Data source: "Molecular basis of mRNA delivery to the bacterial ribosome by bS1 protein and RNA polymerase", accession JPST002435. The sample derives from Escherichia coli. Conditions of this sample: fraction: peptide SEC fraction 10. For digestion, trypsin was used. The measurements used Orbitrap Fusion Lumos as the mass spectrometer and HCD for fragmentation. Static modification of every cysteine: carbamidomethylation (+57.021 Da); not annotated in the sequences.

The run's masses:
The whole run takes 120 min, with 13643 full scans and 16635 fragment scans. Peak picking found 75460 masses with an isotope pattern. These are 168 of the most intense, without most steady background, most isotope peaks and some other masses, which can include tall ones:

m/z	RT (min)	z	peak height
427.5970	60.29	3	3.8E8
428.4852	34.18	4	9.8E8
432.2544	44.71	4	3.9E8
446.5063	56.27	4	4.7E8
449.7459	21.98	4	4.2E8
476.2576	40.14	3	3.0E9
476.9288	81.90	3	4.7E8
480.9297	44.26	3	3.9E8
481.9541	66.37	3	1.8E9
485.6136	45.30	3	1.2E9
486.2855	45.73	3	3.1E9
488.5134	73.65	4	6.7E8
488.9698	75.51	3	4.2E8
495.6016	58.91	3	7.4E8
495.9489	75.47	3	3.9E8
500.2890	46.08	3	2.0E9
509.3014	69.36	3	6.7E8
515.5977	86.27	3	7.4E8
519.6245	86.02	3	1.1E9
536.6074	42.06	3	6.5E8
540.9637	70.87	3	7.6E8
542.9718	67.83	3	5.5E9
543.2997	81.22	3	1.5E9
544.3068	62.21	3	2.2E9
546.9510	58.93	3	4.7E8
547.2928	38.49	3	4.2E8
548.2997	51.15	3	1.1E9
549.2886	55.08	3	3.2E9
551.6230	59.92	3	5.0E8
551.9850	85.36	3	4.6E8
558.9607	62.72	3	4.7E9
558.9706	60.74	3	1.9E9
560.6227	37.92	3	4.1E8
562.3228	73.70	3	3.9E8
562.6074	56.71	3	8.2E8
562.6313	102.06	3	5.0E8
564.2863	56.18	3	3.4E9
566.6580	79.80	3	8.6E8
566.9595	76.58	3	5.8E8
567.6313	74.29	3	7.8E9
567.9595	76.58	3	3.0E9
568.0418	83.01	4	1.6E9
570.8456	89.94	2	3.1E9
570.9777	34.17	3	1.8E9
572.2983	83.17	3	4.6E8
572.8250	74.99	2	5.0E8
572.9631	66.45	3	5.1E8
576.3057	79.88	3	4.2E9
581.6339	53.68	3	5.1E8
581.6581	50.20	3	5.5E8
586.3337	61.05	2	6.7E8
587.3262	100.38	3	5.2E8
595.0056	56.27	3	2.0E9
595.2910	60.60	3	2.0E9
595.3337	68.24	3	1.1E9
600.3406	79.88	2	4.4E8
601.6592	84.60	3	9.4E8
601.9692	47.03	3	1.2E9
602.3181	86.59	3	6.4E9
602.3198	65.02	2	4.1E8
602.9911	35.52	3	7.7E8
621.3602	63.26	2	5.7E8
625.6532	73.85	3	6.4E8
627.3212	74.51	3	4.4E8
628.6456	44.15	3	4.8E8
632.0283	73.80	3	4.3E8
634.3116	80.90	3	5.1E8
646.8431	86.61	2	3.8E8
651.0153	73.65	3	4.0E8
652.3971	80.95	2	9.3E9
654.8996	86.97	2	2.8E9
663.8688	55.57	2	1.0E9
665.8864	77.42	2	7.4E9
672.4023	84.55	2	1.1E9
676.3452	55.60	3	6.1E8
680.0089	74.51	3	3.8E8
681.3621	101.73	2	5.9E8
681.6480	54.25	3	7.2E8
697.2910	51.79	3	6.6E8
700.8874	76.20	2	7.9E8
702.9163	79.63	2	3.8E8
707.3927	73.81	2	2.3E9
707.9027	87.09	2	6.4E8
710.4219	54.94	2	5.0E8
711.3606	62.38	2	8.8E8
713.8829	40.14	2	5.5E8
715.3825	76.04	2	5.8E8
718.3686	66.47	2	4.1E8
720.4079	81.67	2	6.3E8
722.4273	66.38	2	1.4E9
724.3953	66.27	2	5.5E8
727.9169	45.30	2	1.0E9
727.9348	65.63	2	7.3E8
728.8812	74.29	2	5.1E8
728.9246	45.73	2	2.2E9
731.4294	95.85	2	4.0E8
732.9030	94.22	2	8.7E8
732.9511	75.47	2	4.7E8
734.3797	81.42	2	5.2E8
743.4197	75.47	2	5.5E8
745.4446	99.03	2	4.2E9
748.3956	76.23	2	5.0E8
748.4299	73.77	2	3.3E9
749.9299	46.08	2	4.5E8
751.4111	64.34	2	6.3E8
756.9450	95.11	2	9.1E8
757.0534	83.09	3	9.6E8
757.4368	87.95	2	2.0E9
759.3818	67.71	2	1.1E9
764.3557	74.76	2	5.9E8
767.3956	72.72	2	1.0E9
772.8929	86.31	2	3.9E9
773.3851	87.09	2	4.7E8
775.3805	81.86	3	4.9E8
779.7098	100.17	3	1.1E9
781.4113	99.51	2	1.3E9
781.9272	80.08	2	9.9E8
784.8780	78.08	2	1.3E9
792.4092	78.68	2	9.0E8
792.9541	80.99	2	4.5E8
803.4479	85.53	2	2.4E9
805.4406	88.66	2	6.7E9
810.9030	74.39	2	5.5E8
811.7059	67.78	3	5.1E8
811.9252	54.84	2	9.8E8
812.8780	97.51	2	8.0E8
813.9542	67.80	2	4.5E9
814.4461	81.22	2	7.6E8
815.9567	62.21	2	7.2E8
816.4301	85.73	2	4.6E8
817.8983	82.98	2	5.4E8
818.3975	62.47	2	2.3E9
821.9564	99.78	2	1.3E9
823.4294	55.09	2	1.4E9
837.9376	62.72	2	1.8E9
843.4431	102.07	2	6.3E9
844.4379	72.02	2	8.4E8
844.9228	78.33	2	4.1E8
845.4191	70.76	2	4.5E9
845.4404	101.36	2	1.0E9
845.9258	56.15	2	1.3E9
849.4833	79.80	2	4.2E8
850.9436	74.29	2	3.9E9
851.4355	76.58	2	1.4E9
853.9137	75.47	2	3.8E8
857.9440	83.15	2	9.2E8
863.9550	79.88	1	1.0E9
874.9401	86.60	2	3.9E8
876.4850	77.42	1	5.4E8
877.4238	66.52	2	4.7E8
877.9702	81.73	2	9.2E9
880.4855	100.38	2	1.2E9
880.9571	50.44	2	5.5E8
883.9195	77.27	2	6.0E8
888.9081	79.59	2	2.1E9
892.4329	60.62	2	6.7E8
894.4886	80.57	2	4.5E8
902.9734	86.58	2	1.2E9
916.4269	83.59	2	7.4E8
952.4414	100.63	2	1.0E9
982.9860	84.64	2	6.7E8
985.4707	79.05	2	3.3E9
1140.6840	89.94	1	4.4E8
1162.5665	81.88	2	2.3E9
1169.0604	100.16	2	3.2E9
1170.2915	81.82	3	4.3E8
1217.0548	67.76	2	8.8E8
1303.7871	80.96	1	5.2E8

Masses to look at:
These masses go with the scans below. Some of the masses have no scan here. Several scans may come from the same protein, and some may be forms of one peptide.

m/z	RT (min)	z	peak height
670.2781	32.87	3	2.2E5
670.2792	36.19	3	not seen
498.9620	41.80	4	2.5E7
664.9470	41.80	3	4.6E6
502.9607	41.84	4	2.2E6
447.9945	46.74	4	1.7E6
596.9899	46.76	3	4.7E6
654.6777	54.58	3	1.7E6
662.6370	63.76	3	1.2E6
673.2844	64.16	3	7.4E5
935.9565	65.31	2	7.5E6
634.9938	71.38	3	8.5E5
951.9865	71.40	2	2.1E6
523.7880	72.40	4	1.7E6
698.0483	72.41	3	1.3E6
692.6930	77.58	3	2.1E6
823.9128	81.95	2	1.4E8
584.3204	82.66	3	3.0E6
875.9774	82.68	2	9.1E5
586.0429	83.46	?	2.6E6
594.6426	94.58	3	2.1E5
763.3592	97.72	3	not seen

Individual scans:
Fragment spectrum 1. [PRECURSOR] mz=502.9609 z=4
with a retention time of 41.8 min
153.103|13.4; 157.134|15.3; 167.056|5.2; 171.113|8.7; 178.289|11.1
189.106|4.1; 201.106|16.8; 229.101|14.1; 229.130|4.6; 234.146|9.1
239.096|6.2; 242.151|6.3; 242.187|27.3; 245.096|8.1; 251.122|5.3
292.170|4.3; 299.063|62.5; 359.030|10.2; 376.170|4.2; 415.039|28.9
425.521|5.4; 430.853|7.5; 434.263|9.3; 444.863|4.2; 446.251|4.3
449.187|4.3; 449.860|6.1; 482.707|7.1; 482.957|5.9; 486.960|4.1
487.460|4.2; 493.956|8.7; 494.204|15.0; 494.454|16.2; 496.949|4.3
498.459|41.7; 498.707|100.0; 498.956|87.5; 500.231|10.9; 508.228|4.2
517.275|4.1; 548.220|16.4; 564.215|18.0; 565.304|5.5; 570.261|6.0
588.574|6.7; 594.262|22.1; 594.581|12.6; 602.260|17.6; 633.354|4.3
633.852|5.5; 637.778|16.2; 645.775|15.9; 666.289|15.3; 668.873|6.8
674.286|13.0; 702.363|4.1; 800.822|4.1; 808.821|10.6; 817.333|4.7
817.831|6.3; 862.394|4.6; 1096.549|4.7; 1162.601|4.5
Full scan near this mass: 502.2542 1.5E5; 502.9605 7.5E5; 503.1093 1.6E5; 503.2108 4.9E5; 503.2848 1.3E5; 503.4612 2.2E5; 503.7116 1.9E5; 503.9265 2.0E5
Peak annotations:
m/z 234.146: y2
m/z 434.263: y4
m/z 565.304: y5
m/z 702.363: y6
m/z 862.394: y7
m/z 500.231: y8++
m/z 602.260: y10++
m/z 645.775: y11++
m/z 430.853: y11+++
m/z 674.286: y12++
m/z 449.860: y12+++
m/z 817.333: y15++
m/z 229.101: b2
m/z 376.170: b3
m/z 548.220: b5
m/z 570.261: y10-CH4SO++
m/z 808.821: y15-NH3++
m/z 201.106: a2
m/z 486.960: prec-CH4SO++++
m/z 498.459: prec-H2O++++
m/z 498.707: prec-NH3++++
m/z 498.956: prec-NH3++++ M+1
m/z 817.831: y15++ M+1
Assignment: PMFGDNGSGM[Oxidation]HCHMSLSK
Confidence: 95%

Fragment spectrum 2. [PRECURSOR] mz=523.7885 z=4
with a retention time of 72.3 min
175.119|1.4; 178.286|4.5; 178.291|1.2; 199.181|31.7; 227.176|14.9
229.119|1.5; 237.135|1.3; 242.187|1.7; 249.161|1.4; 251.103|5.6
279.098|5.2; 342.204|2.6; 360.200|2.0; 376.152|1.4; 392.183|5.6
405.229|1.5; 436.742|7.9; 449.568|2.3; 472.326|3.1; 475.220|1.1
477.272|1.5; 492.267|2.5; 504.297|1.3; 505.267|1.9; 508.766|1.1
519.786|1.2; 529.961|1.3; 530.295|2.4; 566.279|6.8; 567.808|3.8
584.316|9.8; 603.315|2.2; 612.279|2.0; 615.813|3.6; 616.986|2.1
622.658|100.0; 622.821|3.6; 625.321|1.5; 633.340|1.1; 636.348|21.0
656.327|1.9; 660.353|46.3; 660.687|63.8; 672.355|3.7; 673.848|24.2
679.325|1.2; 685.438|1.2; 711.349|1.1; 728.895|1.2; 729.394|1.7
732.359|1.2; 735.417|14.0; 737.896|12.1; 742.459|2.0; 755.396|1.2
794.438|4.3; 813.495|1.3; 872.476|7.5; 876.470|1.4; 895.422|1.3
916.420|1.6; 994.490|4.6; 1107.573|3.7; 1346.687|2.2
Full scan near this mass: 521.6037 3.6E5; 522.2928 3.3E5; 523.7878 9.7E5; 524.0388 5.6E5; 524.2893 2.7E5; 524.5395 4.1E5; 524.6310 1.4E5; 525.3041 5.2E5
Peak annotations:
m/z 175.119: y1
m/z 360.200: y3
m/z 636.348: y5
m/z 735.417: y6
m/z 872.476: y7
m/z 436.742: y7++
m/z 567.808: y9++
m/z 625.321: y10++
m/z 1346.687: y11
m/z 673.848: y11++
m/z 449.568: y11+++
m/z 737.896: y12++
m/z 492.267: y12+++
m/z 794.438: y13++
m/z 529.961: y13+++
m/z 584.316: y14+++
m/z 622.658: y15+++
m/z 660.353: y16+++
m/z 227.176: b2
m/z 342.204: b3
m/z 505.267: b4
m/z 728.895: b12++
m/z 199.181: a2
m/z 477.272: a4
m/z 229.119: internal LD
m/z 237.135: internal VH
m/z 242.187: internal IK
m/z 251.103: internal DY-CO
m/z 279.098: internal DY
m/z 376.152: internal PDY
m/z 392.183: internal LDY
m/z 475.220: internal PDYV
m/z 612.279: internal PDYVH
m/z 711.349: internal PDYVHV
m/z 530.295: y13+++ M+1
m/z 660.687: y16+++ M+1
m/z 729.394: b12++ M+1
Assignment: ILDYIKPDYVHVLYQGR
Confidence: 99%

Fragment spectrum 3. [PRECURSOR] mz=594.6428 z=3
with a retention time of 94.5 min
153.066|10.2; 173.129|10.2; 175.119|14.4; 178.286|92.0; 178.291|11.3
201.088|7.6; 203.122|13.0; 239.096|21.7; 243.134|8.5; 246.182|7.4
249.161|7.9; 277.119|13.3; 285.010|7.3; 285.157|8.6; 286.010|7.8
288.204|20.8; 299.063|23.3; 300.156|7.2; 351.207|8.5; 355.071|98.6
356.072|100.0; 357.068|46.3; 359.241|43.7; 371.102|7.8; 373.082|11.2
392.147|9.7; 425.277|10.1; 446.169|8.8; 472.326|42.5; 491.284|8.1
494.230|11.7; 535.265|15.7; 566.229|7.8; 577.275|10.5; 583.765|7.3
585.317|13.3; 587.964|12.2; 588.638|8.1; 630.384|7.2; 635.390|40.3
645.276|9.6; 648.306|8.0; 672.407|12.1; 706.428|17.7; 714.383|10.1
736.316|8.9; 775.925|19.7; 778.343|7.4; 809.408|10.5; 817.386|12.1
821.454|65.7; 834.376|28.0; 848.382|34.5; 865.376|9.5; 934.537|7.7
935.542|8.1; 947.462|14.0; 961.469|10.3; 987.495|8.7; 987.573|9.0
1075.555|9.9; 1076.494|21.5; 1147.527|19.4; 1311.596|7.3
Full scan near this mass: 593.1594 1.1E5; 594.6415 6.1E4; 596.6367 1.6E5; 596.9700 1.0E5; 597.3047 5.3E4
Peak annotations:
m/z 175.119: y1
m/z 288.204: y2
m/z 359.241: y3
m/z 472.326: y4
m/z 635.390: y5
m/z 706.428: y6
m/z 821.454: y7
m/z 934.537: y8
m/z 285.157: b4
m/z 648.306: b7
m/z 848.382: b9
m/z 961.469: b10
m/z 1076.494: b11
m/z 1147.527: b12
m/z 987.573: y9-H2O
m/z 588.638: prec-H2O+++
m/z 300.156: internal AID
m/z 935.542: y8 M+1
Assignment: AGGVFTDEAIDAYIALR
Confidence: 99%

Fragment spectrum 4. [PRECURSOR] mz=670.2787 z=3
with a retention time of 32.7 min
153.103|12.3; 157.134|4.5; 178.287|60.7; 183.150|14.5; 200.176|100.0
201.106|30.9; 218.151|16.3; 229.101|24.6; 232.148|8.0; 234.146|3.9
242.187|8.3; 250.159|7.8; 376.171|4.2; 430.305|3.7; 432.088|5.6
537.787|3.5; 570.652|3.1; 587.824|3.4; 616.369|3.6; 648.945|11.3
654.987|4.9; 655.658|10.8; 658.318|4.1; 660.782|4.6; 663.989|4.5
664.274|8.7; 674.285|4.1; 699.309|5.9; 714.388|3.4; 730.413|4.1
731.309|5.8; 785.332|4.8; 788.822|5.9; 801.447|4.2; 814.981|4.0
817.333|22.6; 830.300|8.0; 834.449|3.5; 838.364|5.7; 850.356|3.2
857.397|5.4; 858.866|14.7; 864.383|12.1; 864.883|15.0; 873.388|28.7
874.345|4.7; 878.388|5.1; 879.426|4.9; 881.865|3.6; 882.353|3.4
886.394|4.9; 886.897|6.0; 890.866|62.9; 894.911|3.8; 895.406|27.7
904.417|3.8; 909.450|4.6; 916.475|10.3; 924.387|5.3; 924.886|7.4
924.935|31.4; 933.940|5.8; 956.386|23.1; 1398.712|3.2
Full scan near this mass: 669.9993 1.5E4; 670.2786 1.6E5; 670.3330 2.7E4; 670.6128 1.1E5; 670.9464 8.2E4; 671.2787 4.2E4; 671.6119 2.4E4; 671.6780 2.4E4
The same neutral mass as scan 1, at another charge, but 9 min earlier. A modification may sit on another residue here, which would move the fragments between the two sites. Shared peaks include that scan's b2, b3, y2, y12++ and y15++.
Peak annotations:
m/z 234.146: y2
m/z 878.388: y7
m/z 674.285: y12++
m/z 731.309: y13++
m/z 788.822: y14++
m/z 817.333: y15++
m/z 890.866: y16++
m/z 956.386: y17++
m/z 229.101: b2
m/z 376.171: b3
m/z 699.309: y13-CH4SO++
m/z 785.332: y15-CH4SO++
m/z 858.866: y16-CH4SO++
m/z 881.865: y16-H2O++
m/z 882.353: y16-NH3++
m/z 924.387: y17-CH4SO++
m/z 201.106: a2
m/z 648.945: prec-CH4SO+++
m/z 664.274: prec-H2O+++
m/z 924.886: y17-CH4SO++ M+1
Assignment: PMFGDNGSGMHCHM[Oxidation]SLSK
Confidence: 85%

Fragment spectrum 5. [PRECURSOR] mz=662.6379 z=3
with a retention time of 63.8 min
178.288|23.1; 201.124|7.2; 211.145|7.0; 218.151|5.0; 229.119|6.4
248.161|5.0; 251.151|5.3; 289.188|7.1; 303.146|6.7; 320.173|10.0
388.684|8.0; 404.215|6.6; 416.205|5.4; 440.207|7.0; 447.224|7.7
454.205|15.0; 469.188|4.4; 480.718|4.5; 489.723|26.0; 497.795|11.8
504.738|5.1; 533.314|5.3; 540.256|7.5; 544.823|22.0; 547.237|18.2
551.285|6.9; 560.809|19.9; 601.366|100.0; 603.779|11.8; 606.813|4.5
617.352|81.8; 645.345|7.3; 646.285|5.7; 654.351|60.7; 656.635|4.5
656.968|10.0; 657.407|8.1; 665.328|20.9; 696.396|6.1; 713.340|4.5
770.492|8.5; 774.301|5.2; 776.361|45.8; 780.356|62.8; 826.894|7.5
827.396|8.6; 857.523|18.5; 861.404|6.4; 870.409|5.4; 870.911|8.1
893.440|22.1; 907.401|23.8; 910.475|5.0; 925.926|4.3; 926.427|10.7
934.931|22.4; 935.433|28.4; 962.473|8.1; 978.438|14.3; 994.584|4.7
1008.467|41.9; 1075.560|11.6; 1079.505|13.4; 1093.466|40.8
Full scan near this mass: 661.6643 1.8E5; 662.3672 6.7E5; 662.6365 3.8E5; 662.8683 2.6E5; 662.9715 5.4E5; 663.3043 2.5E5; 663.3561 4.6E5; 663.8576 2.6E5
Peak annotations:
m/z 218.151: y2
m/z 289.188: y3
m/z 404.215: y4
m/z 551.285: y5
m/z 665.328: y6
m/z 780.356: y7
m/z 893.440: y8
m/z 447.224: y8++
m/z 1008.467: y9
m/z 504.738: y9++
m/z 1079.505: y10
m/z 540.256: y10++
m/z 320.173: b2
m/z 776.361: b6
m/z 388.684: b6++
m/z 907.401: b7
m/z 454.205: b7++
m/z 978.438: b8
m/z 489.723: b8++
m/z 1093.466: b9
m/z 547.237: b9++
m/z 603.779: b10++
m/z 201.124: y2-NH3
m/z 303.146: b2-NH3
m/z 480.718: b8-H2O++
m/z 656.635: prec-H2O+++
m/z 656.968: prec-NH3+++
m/z 229.119: internal DL
Assignment: YRPE[Methyl]TDMADLDNFDAAK
Confidence: 60%
Competing matches: YRPETD[Methyl]MADLDNFDAAK 25%

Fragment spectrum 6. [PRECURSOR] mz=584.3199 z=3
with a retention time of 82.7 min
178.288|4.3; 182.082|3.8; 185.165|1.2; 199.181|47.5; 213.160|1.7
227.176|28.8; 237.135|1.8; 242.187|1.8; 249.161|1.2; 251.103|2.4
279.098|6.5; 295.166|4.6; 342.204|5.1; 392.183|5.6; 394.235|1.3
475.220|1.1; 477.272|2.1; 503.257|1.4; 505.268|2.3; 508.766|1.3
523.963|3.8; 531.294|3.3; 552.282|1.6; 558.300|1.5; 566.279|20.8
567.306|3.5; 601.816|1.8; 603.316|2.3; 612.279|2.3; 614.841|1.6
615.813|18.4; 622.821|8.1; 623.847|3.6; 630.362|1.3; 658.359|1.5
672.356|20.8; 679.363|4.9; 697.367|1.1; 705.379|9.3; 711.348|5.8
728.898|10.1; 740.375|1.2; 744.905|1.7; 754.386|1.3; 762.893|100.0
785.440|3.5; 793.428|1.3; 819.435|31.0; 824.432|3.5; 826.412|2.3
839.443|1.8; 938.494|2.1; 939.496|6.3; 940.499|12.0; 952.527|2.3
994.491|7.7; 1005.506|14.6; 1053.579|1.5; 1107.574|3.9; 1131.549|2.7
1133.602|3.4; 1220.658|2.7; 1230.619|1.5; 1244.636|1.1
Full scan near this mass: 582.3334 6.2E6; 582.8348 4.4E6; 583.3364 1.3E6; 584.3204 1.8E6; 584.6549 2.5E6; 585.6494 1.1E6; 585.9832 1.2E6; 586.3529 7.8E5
Relative to scan 2, the neutral mass is about 341.19 Da lighter. Recurring here: scan 2's b2, b3, b4 and b12++. Moved by the same mass, divided by the ion's charge: scan 2's y5 to 295.166 (y2 here), y6 to 394.235 (y3 here), y7 to 531.294 (y4 here), y11 to 1005.506 (y8 here), y11++ to 503.257 (y8++ here).
Peak annotations:
m/z 182.082: y1
m/z 295.166: y2
m/z 394.235: y3
m/z 531.294: y4
m/z 630.362: y5
m/z 793.428: y6
m/z 1005.506: y8
m/z 503.257: y8++
m/z 1133.602: y9
m/z 567.306: y9++
m/z 623.847: y10++
m/z 705.379: y11++
m/z 762.893: y12++
m/z 819.435: y13++
m/z 227.176: b2
m/z 342.204: b3
m/z 505.268: b4
m/z 1220.658: b10
m/z 679.363: b11++
m/z 728.898: b12++
m/z 785.440: b13++
m/z 558.300: y9-H2O++
m/z 614.841: y10-H2O++
m/z 754.386: y12-NH3++
m/z 199.181: a2
m/z 477.272: a4
m/z 185.165: internal VL-CO
m/z 213.160: internal VL
m/z 237.135: internal VH
m/z 242.187: internal IK
m/z 251.103: internal DY-CO
m/z 279.098: internal DY
m/z 392.183: internal LDY
m/z 475.220: internal PDYV
m/z 612.279: internal PDYVH
m/z 711.348: internal PDYVHV
Assignment: ILDYIKPDYVHVLY
Confidence: 99%

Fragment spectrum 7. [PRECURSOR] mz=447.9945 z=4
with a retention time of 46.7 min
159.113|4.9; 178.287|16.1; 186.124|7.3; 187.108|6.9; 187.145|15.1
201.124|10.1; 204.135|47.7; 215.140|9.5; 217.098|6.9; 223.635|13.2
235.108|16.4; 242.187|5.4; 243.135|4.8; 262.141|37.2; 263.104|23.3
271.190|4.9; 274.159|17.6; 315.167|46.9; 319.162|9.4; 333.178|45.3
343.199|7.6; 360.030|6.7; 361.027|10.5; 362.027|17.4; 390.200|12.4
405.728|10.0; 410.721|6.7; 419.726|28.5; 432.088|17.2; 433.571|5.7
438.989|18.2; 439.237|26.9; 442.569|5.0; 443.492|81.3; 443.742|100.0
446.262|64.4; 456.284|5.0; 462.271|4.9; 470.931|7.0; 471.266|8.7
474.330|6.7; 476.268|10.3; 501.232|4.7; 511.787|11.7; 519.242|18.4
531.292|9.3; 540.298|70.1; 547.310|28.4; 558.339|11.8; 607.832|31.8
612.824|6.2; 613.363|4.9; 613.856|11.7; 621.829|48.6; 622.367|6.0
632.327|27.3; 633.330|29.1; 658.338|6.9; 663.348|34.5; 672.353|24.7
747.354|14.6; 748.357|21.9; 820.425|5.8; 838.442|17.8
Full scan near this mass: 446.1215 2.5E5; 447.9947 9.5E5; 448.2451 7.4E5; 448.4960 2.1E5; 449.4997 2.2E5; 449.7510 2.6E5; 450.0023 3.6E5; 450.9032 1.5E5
Peak annotations:
m/z 204.135: y2
m/z 333.178: y3
m/z 446.262: y4
m/z 223.635: y4++
m/z 547.310: y5
m/z 274.159: y5++
m/z 343.199: b3
m/z 456.284: b4
m/z 838.442: b8
m/z 419.726: b8++
m/z 476.268: b9++
m/z 511.787: b10++
m/z 540.298: b11++
m/z 621.829: b12++
m/z 672.353: b13++
m/z 186.124: y2-H2O
m/z 187.108: y2-NH3
m/z 315.167: y3-H2O
m/z 658.338: y13-H2O++
m/z 410.721: b8-H2O++
m/z 531.292: b11-H2O++
m/z 612.824: b12-H2O++
m/z 663.348: b13-H2O++
m/z 443.492: prec-H2O++++
m/z 443.742: prec-NH3++++
m/z 187.145: internal TL-CO
m/z 215.140: internal TL
m/z 243.135: internal LE
Assignment: KVDIGTSHIAGYTLEGK
Confidence: 99%

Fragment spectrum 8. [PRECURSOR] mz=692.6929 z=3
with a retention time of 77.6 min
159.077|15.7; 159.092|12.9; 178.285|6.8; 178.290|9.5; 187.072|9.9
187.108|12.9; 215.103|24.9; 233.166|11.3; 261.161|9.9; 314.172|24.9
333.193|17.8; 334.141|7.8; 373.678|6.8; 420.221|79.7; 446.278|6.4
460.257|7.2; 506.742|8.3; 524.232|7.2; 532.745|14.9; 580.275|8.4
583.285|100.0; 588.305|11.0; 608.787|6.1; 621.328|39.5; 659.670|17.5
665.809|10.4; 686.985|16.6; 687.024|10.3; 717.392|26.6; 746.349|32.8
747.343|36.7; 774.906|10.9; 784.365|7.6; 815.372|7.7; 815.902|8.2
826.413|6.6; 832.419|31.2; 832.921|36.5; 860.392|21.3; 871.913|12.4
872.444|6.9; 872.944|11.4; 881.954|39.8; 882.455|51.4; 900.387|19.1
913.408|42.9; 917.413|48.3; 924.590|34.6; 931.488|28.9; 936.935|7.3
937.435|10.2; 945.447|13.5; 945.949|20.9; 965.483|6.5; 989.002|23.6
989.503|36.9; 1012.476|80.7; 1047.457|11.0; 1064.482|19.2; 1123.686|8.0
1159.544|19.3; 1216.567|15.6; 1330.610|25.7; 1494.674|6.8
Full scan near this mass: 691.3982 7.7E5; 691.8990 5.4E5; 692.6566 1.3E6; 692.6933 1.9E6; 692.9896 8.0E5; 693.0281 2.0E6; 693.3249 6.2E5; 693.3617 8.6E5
Peak annotations:
m/z 333.193: y2
m/z 446.278: y3
m/z 717.392: y11++
m/z 774.906: y12++
m/z 832.419: y13++
m/z 881.954: y14++
m/z 588.305: y14+++
m/z 931.488: y15++
m/z 621.328: y15+++
m/z 989.002: y16++
m/z 659.670: y16+++
m/z 215.103: b2
m/z 314.172: b3
m/z 815.902: b14++
m/z 872.444: b15++
m/z 965.483: b16++
m/z 872.944: y14-H2O++
m/z 187.108: a2
m/z 687.024: prec-NH3+++
m/z 159.092: imm W
m/z 832.921: y13++ M+1
m/z 882.455: y14++ M+1
m/z 989.503: y16++ M+1
Assignment: VDVVDDKRNPMDFVLWK
Confidence: 99%
Apparently also in the isolation window: DAFLEHAEVFGNYYGTSR [z=3] - b2 187.072, b3 334.141, y4 420.221, y5 583.285, y6 746.349, b7 784.365, y7 860.392, b8 913.408, y8 917.413, b9 1012.476, y9 1064.482, b10 1159.544, b11 1216.567, b12 1330.610

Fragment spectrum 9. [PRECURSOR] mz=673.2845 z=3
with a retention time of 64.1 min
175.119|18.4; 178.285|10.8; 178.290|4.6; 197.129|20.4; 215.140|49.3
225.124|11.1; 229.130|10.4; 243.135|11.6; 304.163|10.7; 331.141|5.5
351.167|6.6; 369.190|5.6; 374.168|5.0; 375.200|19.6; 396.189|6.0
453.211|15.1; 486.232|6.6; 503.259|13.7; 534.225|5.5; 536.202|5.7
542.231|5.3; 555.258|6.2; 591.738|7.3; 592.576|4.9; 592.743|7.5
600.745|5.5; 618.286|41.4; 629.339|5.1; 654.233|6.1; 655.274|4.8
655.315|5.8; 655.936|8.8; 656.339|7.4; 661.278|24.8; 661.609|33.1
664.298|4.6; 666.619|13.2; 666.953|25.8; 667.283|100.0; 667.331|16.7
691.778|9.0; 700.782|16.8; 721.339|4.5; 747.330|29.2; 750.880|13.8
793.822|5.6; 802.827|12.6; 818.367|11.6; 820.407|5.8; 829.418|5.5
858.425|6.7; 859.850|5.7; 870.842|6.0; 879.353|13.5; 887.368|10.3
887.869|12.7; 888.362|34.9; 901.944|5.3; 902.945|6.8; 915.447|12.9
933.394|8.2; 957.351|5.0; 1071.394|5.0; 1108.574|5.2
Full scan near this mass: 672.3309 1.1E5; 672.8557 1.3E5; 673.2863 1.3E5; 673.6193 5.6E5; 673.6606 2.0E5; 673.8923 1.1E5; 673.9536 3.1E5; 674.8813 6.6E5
Peak annotations:
m/z 175.119: y1
m/z 304.163: y2
m/z 375.200: y3
m/z 503.259: y4
m/z 747.330: y6
m/z 374.168: y6++
m/z 818.367: y7
m/z 957.351: y8
m/z 1071.394: y9
m/z 536.202: y9++
m/z 592.743: y10++
m/z 700.782: y12++
m/z 802.827: y14++
m/z 859.850: y15++
m/z 888.362: y16++
m/z 592.576: y16+++
m/z 243.135: b2
m/z 618.286: b6
m/z 486.232: y4-NH3
m/z 691.778: y12-H2O++
m/z 793.822: y14-H2O++
m/z 879.353: y16-H2O++
m/z 225.124: b2-H2O
m/z 396.189: b4-H2O
m/z 453.211: b5-H2O
m/z 215.140: a2
m/z 667.283: prec-H2O+++
Assignment: EIGNGFSELNDAEDQAER with an aluminium ion in place of three protons (+23.958 Da) (unlocalised)
Confidence: 90%

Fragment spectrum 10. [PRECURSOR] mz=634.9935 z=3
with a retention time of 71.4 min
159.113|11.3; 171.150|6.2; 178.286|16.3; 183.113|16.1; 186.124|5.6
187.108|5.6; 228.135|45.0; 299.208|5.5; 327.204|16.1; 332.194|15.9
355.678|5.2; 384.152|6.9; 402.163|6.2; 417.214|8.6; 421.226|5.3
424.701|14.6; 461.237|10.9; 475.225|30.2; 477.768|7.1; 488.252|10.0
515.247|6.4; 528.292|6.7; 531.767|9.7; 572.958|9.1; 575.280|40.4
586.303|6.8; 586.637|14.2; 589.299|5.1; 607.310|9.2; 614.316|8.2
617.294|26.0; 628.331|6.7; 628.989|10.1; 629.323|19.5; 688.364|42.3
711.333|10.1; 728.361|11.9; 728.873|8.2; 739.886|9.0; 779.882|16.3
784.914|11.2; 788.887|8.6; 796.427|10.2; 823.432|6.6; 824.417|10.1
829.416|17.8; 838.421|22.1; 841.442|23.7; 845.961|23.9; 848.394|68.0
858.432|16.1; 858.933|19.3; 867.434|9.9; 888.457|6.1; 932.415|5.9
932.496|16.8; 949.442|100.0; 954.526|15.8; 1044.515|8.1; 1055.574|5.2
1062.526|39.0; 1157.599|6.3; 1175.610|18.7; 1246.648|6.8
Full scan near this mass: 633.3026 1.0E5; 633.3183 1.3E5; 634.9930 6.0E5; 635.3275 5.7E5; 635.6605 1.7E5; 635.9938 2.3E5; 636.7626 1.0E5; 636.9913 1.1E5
Peak annotations:
m/z 332.194: y3
m/z 461.237: y4
m/z 575.280: y5
m/z 688.364: y6
m/z 848.394: y7
m/z 424.701: y7++
m/z 949.442: y8
m/z 475.225: y8++
m/z 1062.526: y9
m/z 531.767: y9++
m/z 1175.610: y10
m/z 1246.648: y11
m/z 788.887: y14++
m/z 838.421: y15++
m/z 228.135: b3
m/z 327.204: b4
m/z 728.361: b8
m/z 841.442: b9
m/z 954.526: b10
m/z 1055.574: b11
m/z 932.415: y8-NH3
m/z 1044.515: y9-H2O
m/z 1157.599: y10-H2O
m/z 779.882: y14-H2O++
m/z 829.416: y15-H2O++
m/z 711.333: b8-NH3
m/z 823.432: b9-H2O
m/z 824.417: b9-NH3
m/z 299.208: a4
m/z 628.989: prec-H2O+++
m/z 629.323: prec-NH3+++
m/z 402.163: internal DNTA
m/z 488.252: internal LLTC
Assignment: GAVVDNTALLTCLNEGQK
Confidence: 99%

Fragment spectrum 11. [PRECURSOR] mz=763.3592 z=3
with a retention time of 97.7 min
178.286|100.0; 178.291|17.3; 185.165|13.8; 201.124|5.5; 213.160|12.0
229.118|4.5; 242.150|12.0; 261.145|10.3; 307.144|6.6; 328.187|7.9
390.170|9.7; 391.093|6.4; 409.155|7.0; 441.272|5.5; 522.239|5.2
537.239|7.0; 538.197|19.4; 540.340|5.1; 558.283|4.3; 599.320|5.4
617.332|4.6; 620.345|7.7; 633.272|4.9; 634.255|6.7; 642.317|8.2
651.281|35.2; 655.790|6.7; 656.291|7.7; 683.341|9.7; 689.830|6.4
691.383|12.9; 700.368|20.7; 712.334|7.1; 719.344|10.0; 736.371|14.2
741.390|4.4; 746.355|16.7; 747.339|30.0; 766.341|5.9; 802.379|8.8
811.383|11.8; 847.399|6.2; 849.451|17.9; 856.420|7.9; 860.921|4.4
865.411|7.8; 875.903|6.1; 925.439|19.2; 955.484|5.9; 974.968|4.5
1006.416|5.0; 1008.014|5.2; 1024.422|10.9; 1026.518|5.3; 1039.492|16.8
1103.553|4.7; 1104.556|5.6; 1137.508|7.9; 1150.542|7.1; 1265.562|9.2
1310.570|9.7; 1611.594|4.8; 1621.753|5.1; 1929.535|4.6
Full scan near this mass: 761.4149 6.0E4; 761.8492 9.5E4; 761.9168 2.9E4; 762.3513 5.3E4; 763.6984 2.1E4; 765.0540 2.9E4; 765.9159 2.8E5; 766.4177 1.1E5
Peak annotations:
m/z 307.144: y2
m/z 620.345: y5
m/z 691.383: y6
m/z 849.451: y8
m/z 1150.542: y11
m/z 1310.570: y12
m/z 655.790: y12++
m/z 712.334: y13++
m/z 766.341: b6
m/z 865.411: b7
m/z 847.399: b7-H2O
m/z 656.291: y12++ M+1
Assignment: EWSSLYVICDDASAASLLCK
Confidence: 90%

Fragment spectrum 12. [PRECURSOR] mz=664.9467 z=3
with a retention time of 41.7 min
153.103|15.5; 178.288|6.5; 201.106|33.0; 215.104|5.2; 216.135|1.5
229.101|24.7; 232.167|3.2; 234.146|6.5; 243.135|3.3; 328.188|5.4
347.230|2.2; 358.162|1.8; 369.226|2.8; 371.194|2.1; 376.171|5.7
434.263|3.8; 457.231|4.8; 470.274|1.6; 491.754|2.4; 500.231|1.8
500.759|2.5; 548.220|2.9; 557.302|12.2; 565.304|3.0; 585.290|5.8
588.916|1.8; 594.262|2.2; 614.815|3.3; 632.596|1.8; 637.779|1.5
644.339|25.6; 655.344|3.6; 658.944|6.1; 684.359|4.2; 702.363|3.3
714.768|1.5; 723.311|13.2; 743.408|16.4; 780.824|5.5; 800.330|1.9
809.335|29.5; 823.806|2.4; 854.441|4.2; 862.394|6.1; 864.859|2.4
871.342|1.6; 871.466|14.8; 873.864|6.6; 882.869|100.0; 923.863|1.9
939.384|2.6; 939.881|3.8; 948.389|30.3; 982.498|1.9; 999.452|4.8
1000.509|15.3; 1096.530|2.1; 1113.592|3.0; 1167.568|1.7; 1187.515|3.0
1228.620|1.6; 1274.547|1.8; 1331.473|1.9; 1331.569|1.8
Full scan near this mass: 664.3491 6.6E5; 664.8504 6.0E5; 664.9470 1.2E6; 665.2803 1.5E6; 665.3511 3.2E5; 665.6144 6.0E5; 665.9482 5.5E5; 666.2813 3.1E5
Against scan 4, this peptide measures about 16.00 Da lighter. Shared peaks include that scan's b2, b3 and y2. Moved by the same mass, divided by the ion's charge: scan 4's y7 to 862.394, y13++ to 723.311, y14++ to 780.824, y15++ to 809.335, y16++ to 882.869.
Peak annotations:
m/z 234.146: y2
m/z 347.230: y3
m/z 434.263: y4
m/z 565.304: y5
m/z 702.363: y6
m/z 862.394: y7
m/z 999.452: y8
m/z 500.231: y8++
m/z 1187.515: y10
m/z 594.262: y10++
m/z 1274.547: y11
m/z 637.779: y11++
m/z 1331.569: y12
m/z 723.311: y13++
m/z 780.824: y14++
m/z 809.335: y15++
m/z 882.869: y16++
m/z 588.916: y16+++
m/z 948.389: y17++
m/z 632.596: y17+++
m/z 229.101: b2
m/z 376.171: b3
m/z 548.220: b5
m/z 714.768: b13++
m/z 823.806: b15++
m/z 923.863: b17++
m/z 216.135: y2-H2O
m/z 684.359: y6-H2O
m/z 800.330: y15-H2O++
m/z 873.864: y16-H2O++
m/z 939.384: y17-H2O++
m/z 939.881: y17-NH3++
m/z 358.162: b3-H2O
m/z 871.342: b16-H2O++
m/z 201.106: a2
m/z 658.944: prec-H2O+++
Assignment: PMFGDNGSGMHCHMSLSK
Confidence: 99%

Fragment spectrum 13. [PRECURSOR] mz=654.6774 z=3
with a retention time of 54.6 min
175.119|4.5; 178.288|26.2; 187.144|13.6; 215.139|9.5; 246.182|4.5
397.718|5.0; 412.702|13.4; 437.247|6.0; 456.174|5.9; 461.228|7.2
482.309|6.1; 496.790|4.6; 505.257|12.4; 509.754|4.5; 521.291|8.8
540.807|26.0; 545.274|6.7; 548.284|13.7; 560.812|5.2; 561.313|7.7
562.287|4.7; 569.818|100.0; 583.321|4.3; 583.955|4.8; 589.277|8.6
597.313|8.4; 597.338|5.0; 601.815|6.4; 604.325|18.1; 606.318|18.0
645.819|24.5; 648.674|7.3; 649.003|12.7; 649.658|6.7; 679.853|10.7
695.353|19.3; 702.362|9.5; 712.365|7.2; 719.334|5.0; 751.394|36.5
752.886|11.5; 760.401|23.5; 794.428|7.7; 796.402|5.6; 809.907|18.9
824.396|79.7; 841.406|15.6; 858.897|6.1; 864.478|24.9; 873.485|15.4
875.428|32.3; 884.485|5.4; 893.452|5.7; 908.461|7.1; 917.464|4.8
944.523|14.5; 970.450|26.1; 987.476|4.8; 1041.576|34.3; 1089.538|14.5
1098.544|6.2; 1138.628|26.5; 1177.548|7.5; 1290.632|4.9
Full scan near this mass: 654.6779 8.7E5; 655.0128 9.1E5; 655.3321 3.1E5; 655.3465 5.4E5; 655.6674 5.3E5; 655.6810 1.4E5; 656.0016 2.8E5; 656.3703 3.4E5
Peak annotations:
m/z 246.182: y2
m/z 482.309: y4
m/z 597.338: y5
m/z 760.401: y6
m/z 873.485: y7
m/z 437.247: y7++
m/z 944.523: y8
m/z 1041.576: y9
m/z 521.291: y9++
m/z 1138.628: y10
m/z 569.818: y10++
m/z 917.464: y16++
m/z 548.284: b5
m/z 695.353: b6
m/z 824.396: b7
m/z 412.702: b7++
m/z 461.228: b8++
m/z 509.754: b9++
m/z 1089.538: b10
m/z 545.274: b10++
m/z 601.815: b11++
m/z 908.461: b16++
m/z 560.812: y10-H2O++
m/z 796.402: a7
m/z 648.674: prec-H2O+++
m/z 649.003: prec-NH3+++
Assignment: KAYGQFEPPALYDHVVK
Confidence: 99%

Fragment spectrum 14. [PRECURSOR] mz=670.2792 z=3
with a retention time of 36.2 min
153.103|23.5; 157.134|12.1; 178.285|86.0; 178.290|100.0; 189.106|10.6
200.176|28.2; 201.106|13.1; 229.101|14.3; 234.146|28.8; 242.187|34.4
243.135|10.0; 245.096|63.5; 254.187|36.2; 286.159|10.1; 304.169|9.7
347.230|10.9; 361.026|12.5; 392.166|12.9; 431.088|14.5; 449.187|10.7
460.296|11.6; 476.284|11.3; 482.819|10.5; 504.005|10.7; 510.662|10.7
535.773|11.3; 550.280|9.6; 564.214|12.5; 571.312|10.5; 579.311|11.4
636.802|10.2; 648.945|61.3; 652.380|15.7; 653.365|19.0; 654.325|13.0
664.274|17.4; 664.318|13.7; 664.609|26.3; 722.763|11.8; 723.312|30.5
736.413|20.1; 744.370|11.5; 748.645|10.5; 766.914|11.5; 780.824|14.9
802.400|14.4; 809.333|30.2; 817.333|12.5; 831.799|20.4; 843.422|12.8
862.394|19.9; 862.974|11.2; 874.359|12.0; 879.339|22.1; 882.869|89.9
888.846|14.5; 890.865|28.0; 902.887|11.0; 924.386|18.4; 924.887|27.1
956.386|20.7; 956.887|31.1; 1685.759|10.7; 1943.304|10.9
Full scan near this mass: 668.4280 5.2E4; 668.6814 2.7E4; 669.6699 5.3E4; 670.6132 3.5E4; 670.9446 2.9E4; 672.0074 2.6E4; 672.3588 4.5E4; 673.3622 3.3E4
Relative to scan 12, this peptide measures about 16.00 Da heavier. Recurring here: scan 12's y2, y3, y7, y13++, y14++, y15++ and y16++. Moved by the same mass, divided by the ion's charge: that scan's b2 to 245.096, b3 to 392.166, b5 to 564.214, b13++ to 722.763, b15++ to 831.799.
Peak annotations:
m/z 234.146: y2
m/z 347.230: y3
m/z 862.394: y7
m/z 723.312: y13++
m/z 780.824: y14++
m/z 809.333: y15++
m/z 882.869: y16++
m/z 956.386: y17++
m/z 245.096: b2
m/z 392.166: b3
m/z 449.187: b4
m/z 564.214: b5
m/z 879.339: b9
m/z 722.763: b13++
m/z 831.799: b15++
m/z 874.359: y16-NH3++
m/z 924.386: y17-CH4SO++
m/z 648.945: prec-CH4SO+++
m/z 664.274: prec-H2O+++
m/z 664.609: prec-NH3+++
m/z 924.887: y17-CH4SO++ M+1
m/z 956.887: y17++ M+1
Assignment: PM[Oxidation]FGDNGSGMHCHMSLSK
Confidence: 98%

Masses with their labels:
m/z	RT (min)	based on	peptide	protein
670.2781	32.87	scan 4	PMFGDNGSGMHCHM[Oxidation]SLSK	glnA
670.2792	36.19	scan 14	PM[Oxidation]FGDNGSGMHCHMSLSK	glnA
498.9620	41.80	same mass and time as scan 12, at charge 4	PMFGDNGSGMHCHMSLSK	glnA
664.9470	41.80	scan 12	PMFGDNGSGMHCHMSLSK	glnA
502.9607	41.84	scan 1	PMFGDNGSGM[Oxidation]HCHMSLSK	glnA
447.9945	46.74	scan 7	KVDIGTSHIAGYTLEGK	pdxB
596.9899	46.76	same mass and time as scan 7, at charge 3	KVDIGTSHIAGYTLEGK	pdxB
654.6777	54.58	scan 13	KAYGQFEPPALYDHVVK	nrdA
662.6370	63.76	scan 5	YRPE[Methyl]TDMADLDNFDAAK (site uncertain)	lysU
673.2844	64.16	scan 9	EIGNGFSELNDAEDQAER, carrying an aluminium ion in place of three protons (+23.958 Da) at an undetermined site	lysU
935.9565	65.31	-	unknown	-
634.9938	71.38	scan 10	GAVVDNTALLTCLNEGQK	pdxB
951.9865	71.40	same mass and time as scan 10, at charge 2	GAVVDNTALLTCLNEGQK	pdxB
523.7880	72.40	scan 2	ILDYIKPDYVHVLYQGR	sufC
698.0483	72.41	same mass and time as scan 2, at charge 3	ILDYIKPDYVHVLYQGR	sufC
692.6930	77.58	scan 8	VDVVDDKRNPMDFVLWK	cysS
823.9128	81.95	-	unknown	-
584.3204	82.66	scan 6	ILDYIKPDYVHVLY	sufC
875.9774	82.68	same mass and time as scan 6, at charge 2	ILDYIKPDYVHVLY	sufC
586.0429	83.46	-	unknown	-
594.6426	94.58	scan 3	AGGVFTDEAIDAYIALR	glnA
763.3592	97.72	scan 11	EWSSLYVICDDASAASLLCK	pdxB

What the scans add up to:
- Scans 1, 3, 4, 12 and 14: 2 peptides of Glutamine synthetase (glnA, P0A9C7). These scans cover residues 260-277 and 431-447 of its 469 residues.
- Scans 2 and 6: 2 peptides of Probable ATP-dependent transporter SufC (sufC, P77499). These scans cover residues 207-223 of its 248 residues.
- Scans 5 and 9: 2 peptides of Lysine--tRNA ligase, heat inducible (lysU, P0A8N6). These scans cover residues 336-352 and 422-439 of its 505 residues.
- Scans 7, 10 and 11: 3 peptides of Erythronate-4-phosphate dehydrogenase (pdxB, P05459). These scans cover residues 209-226, 247-263 and 348-367 of its 378 residues.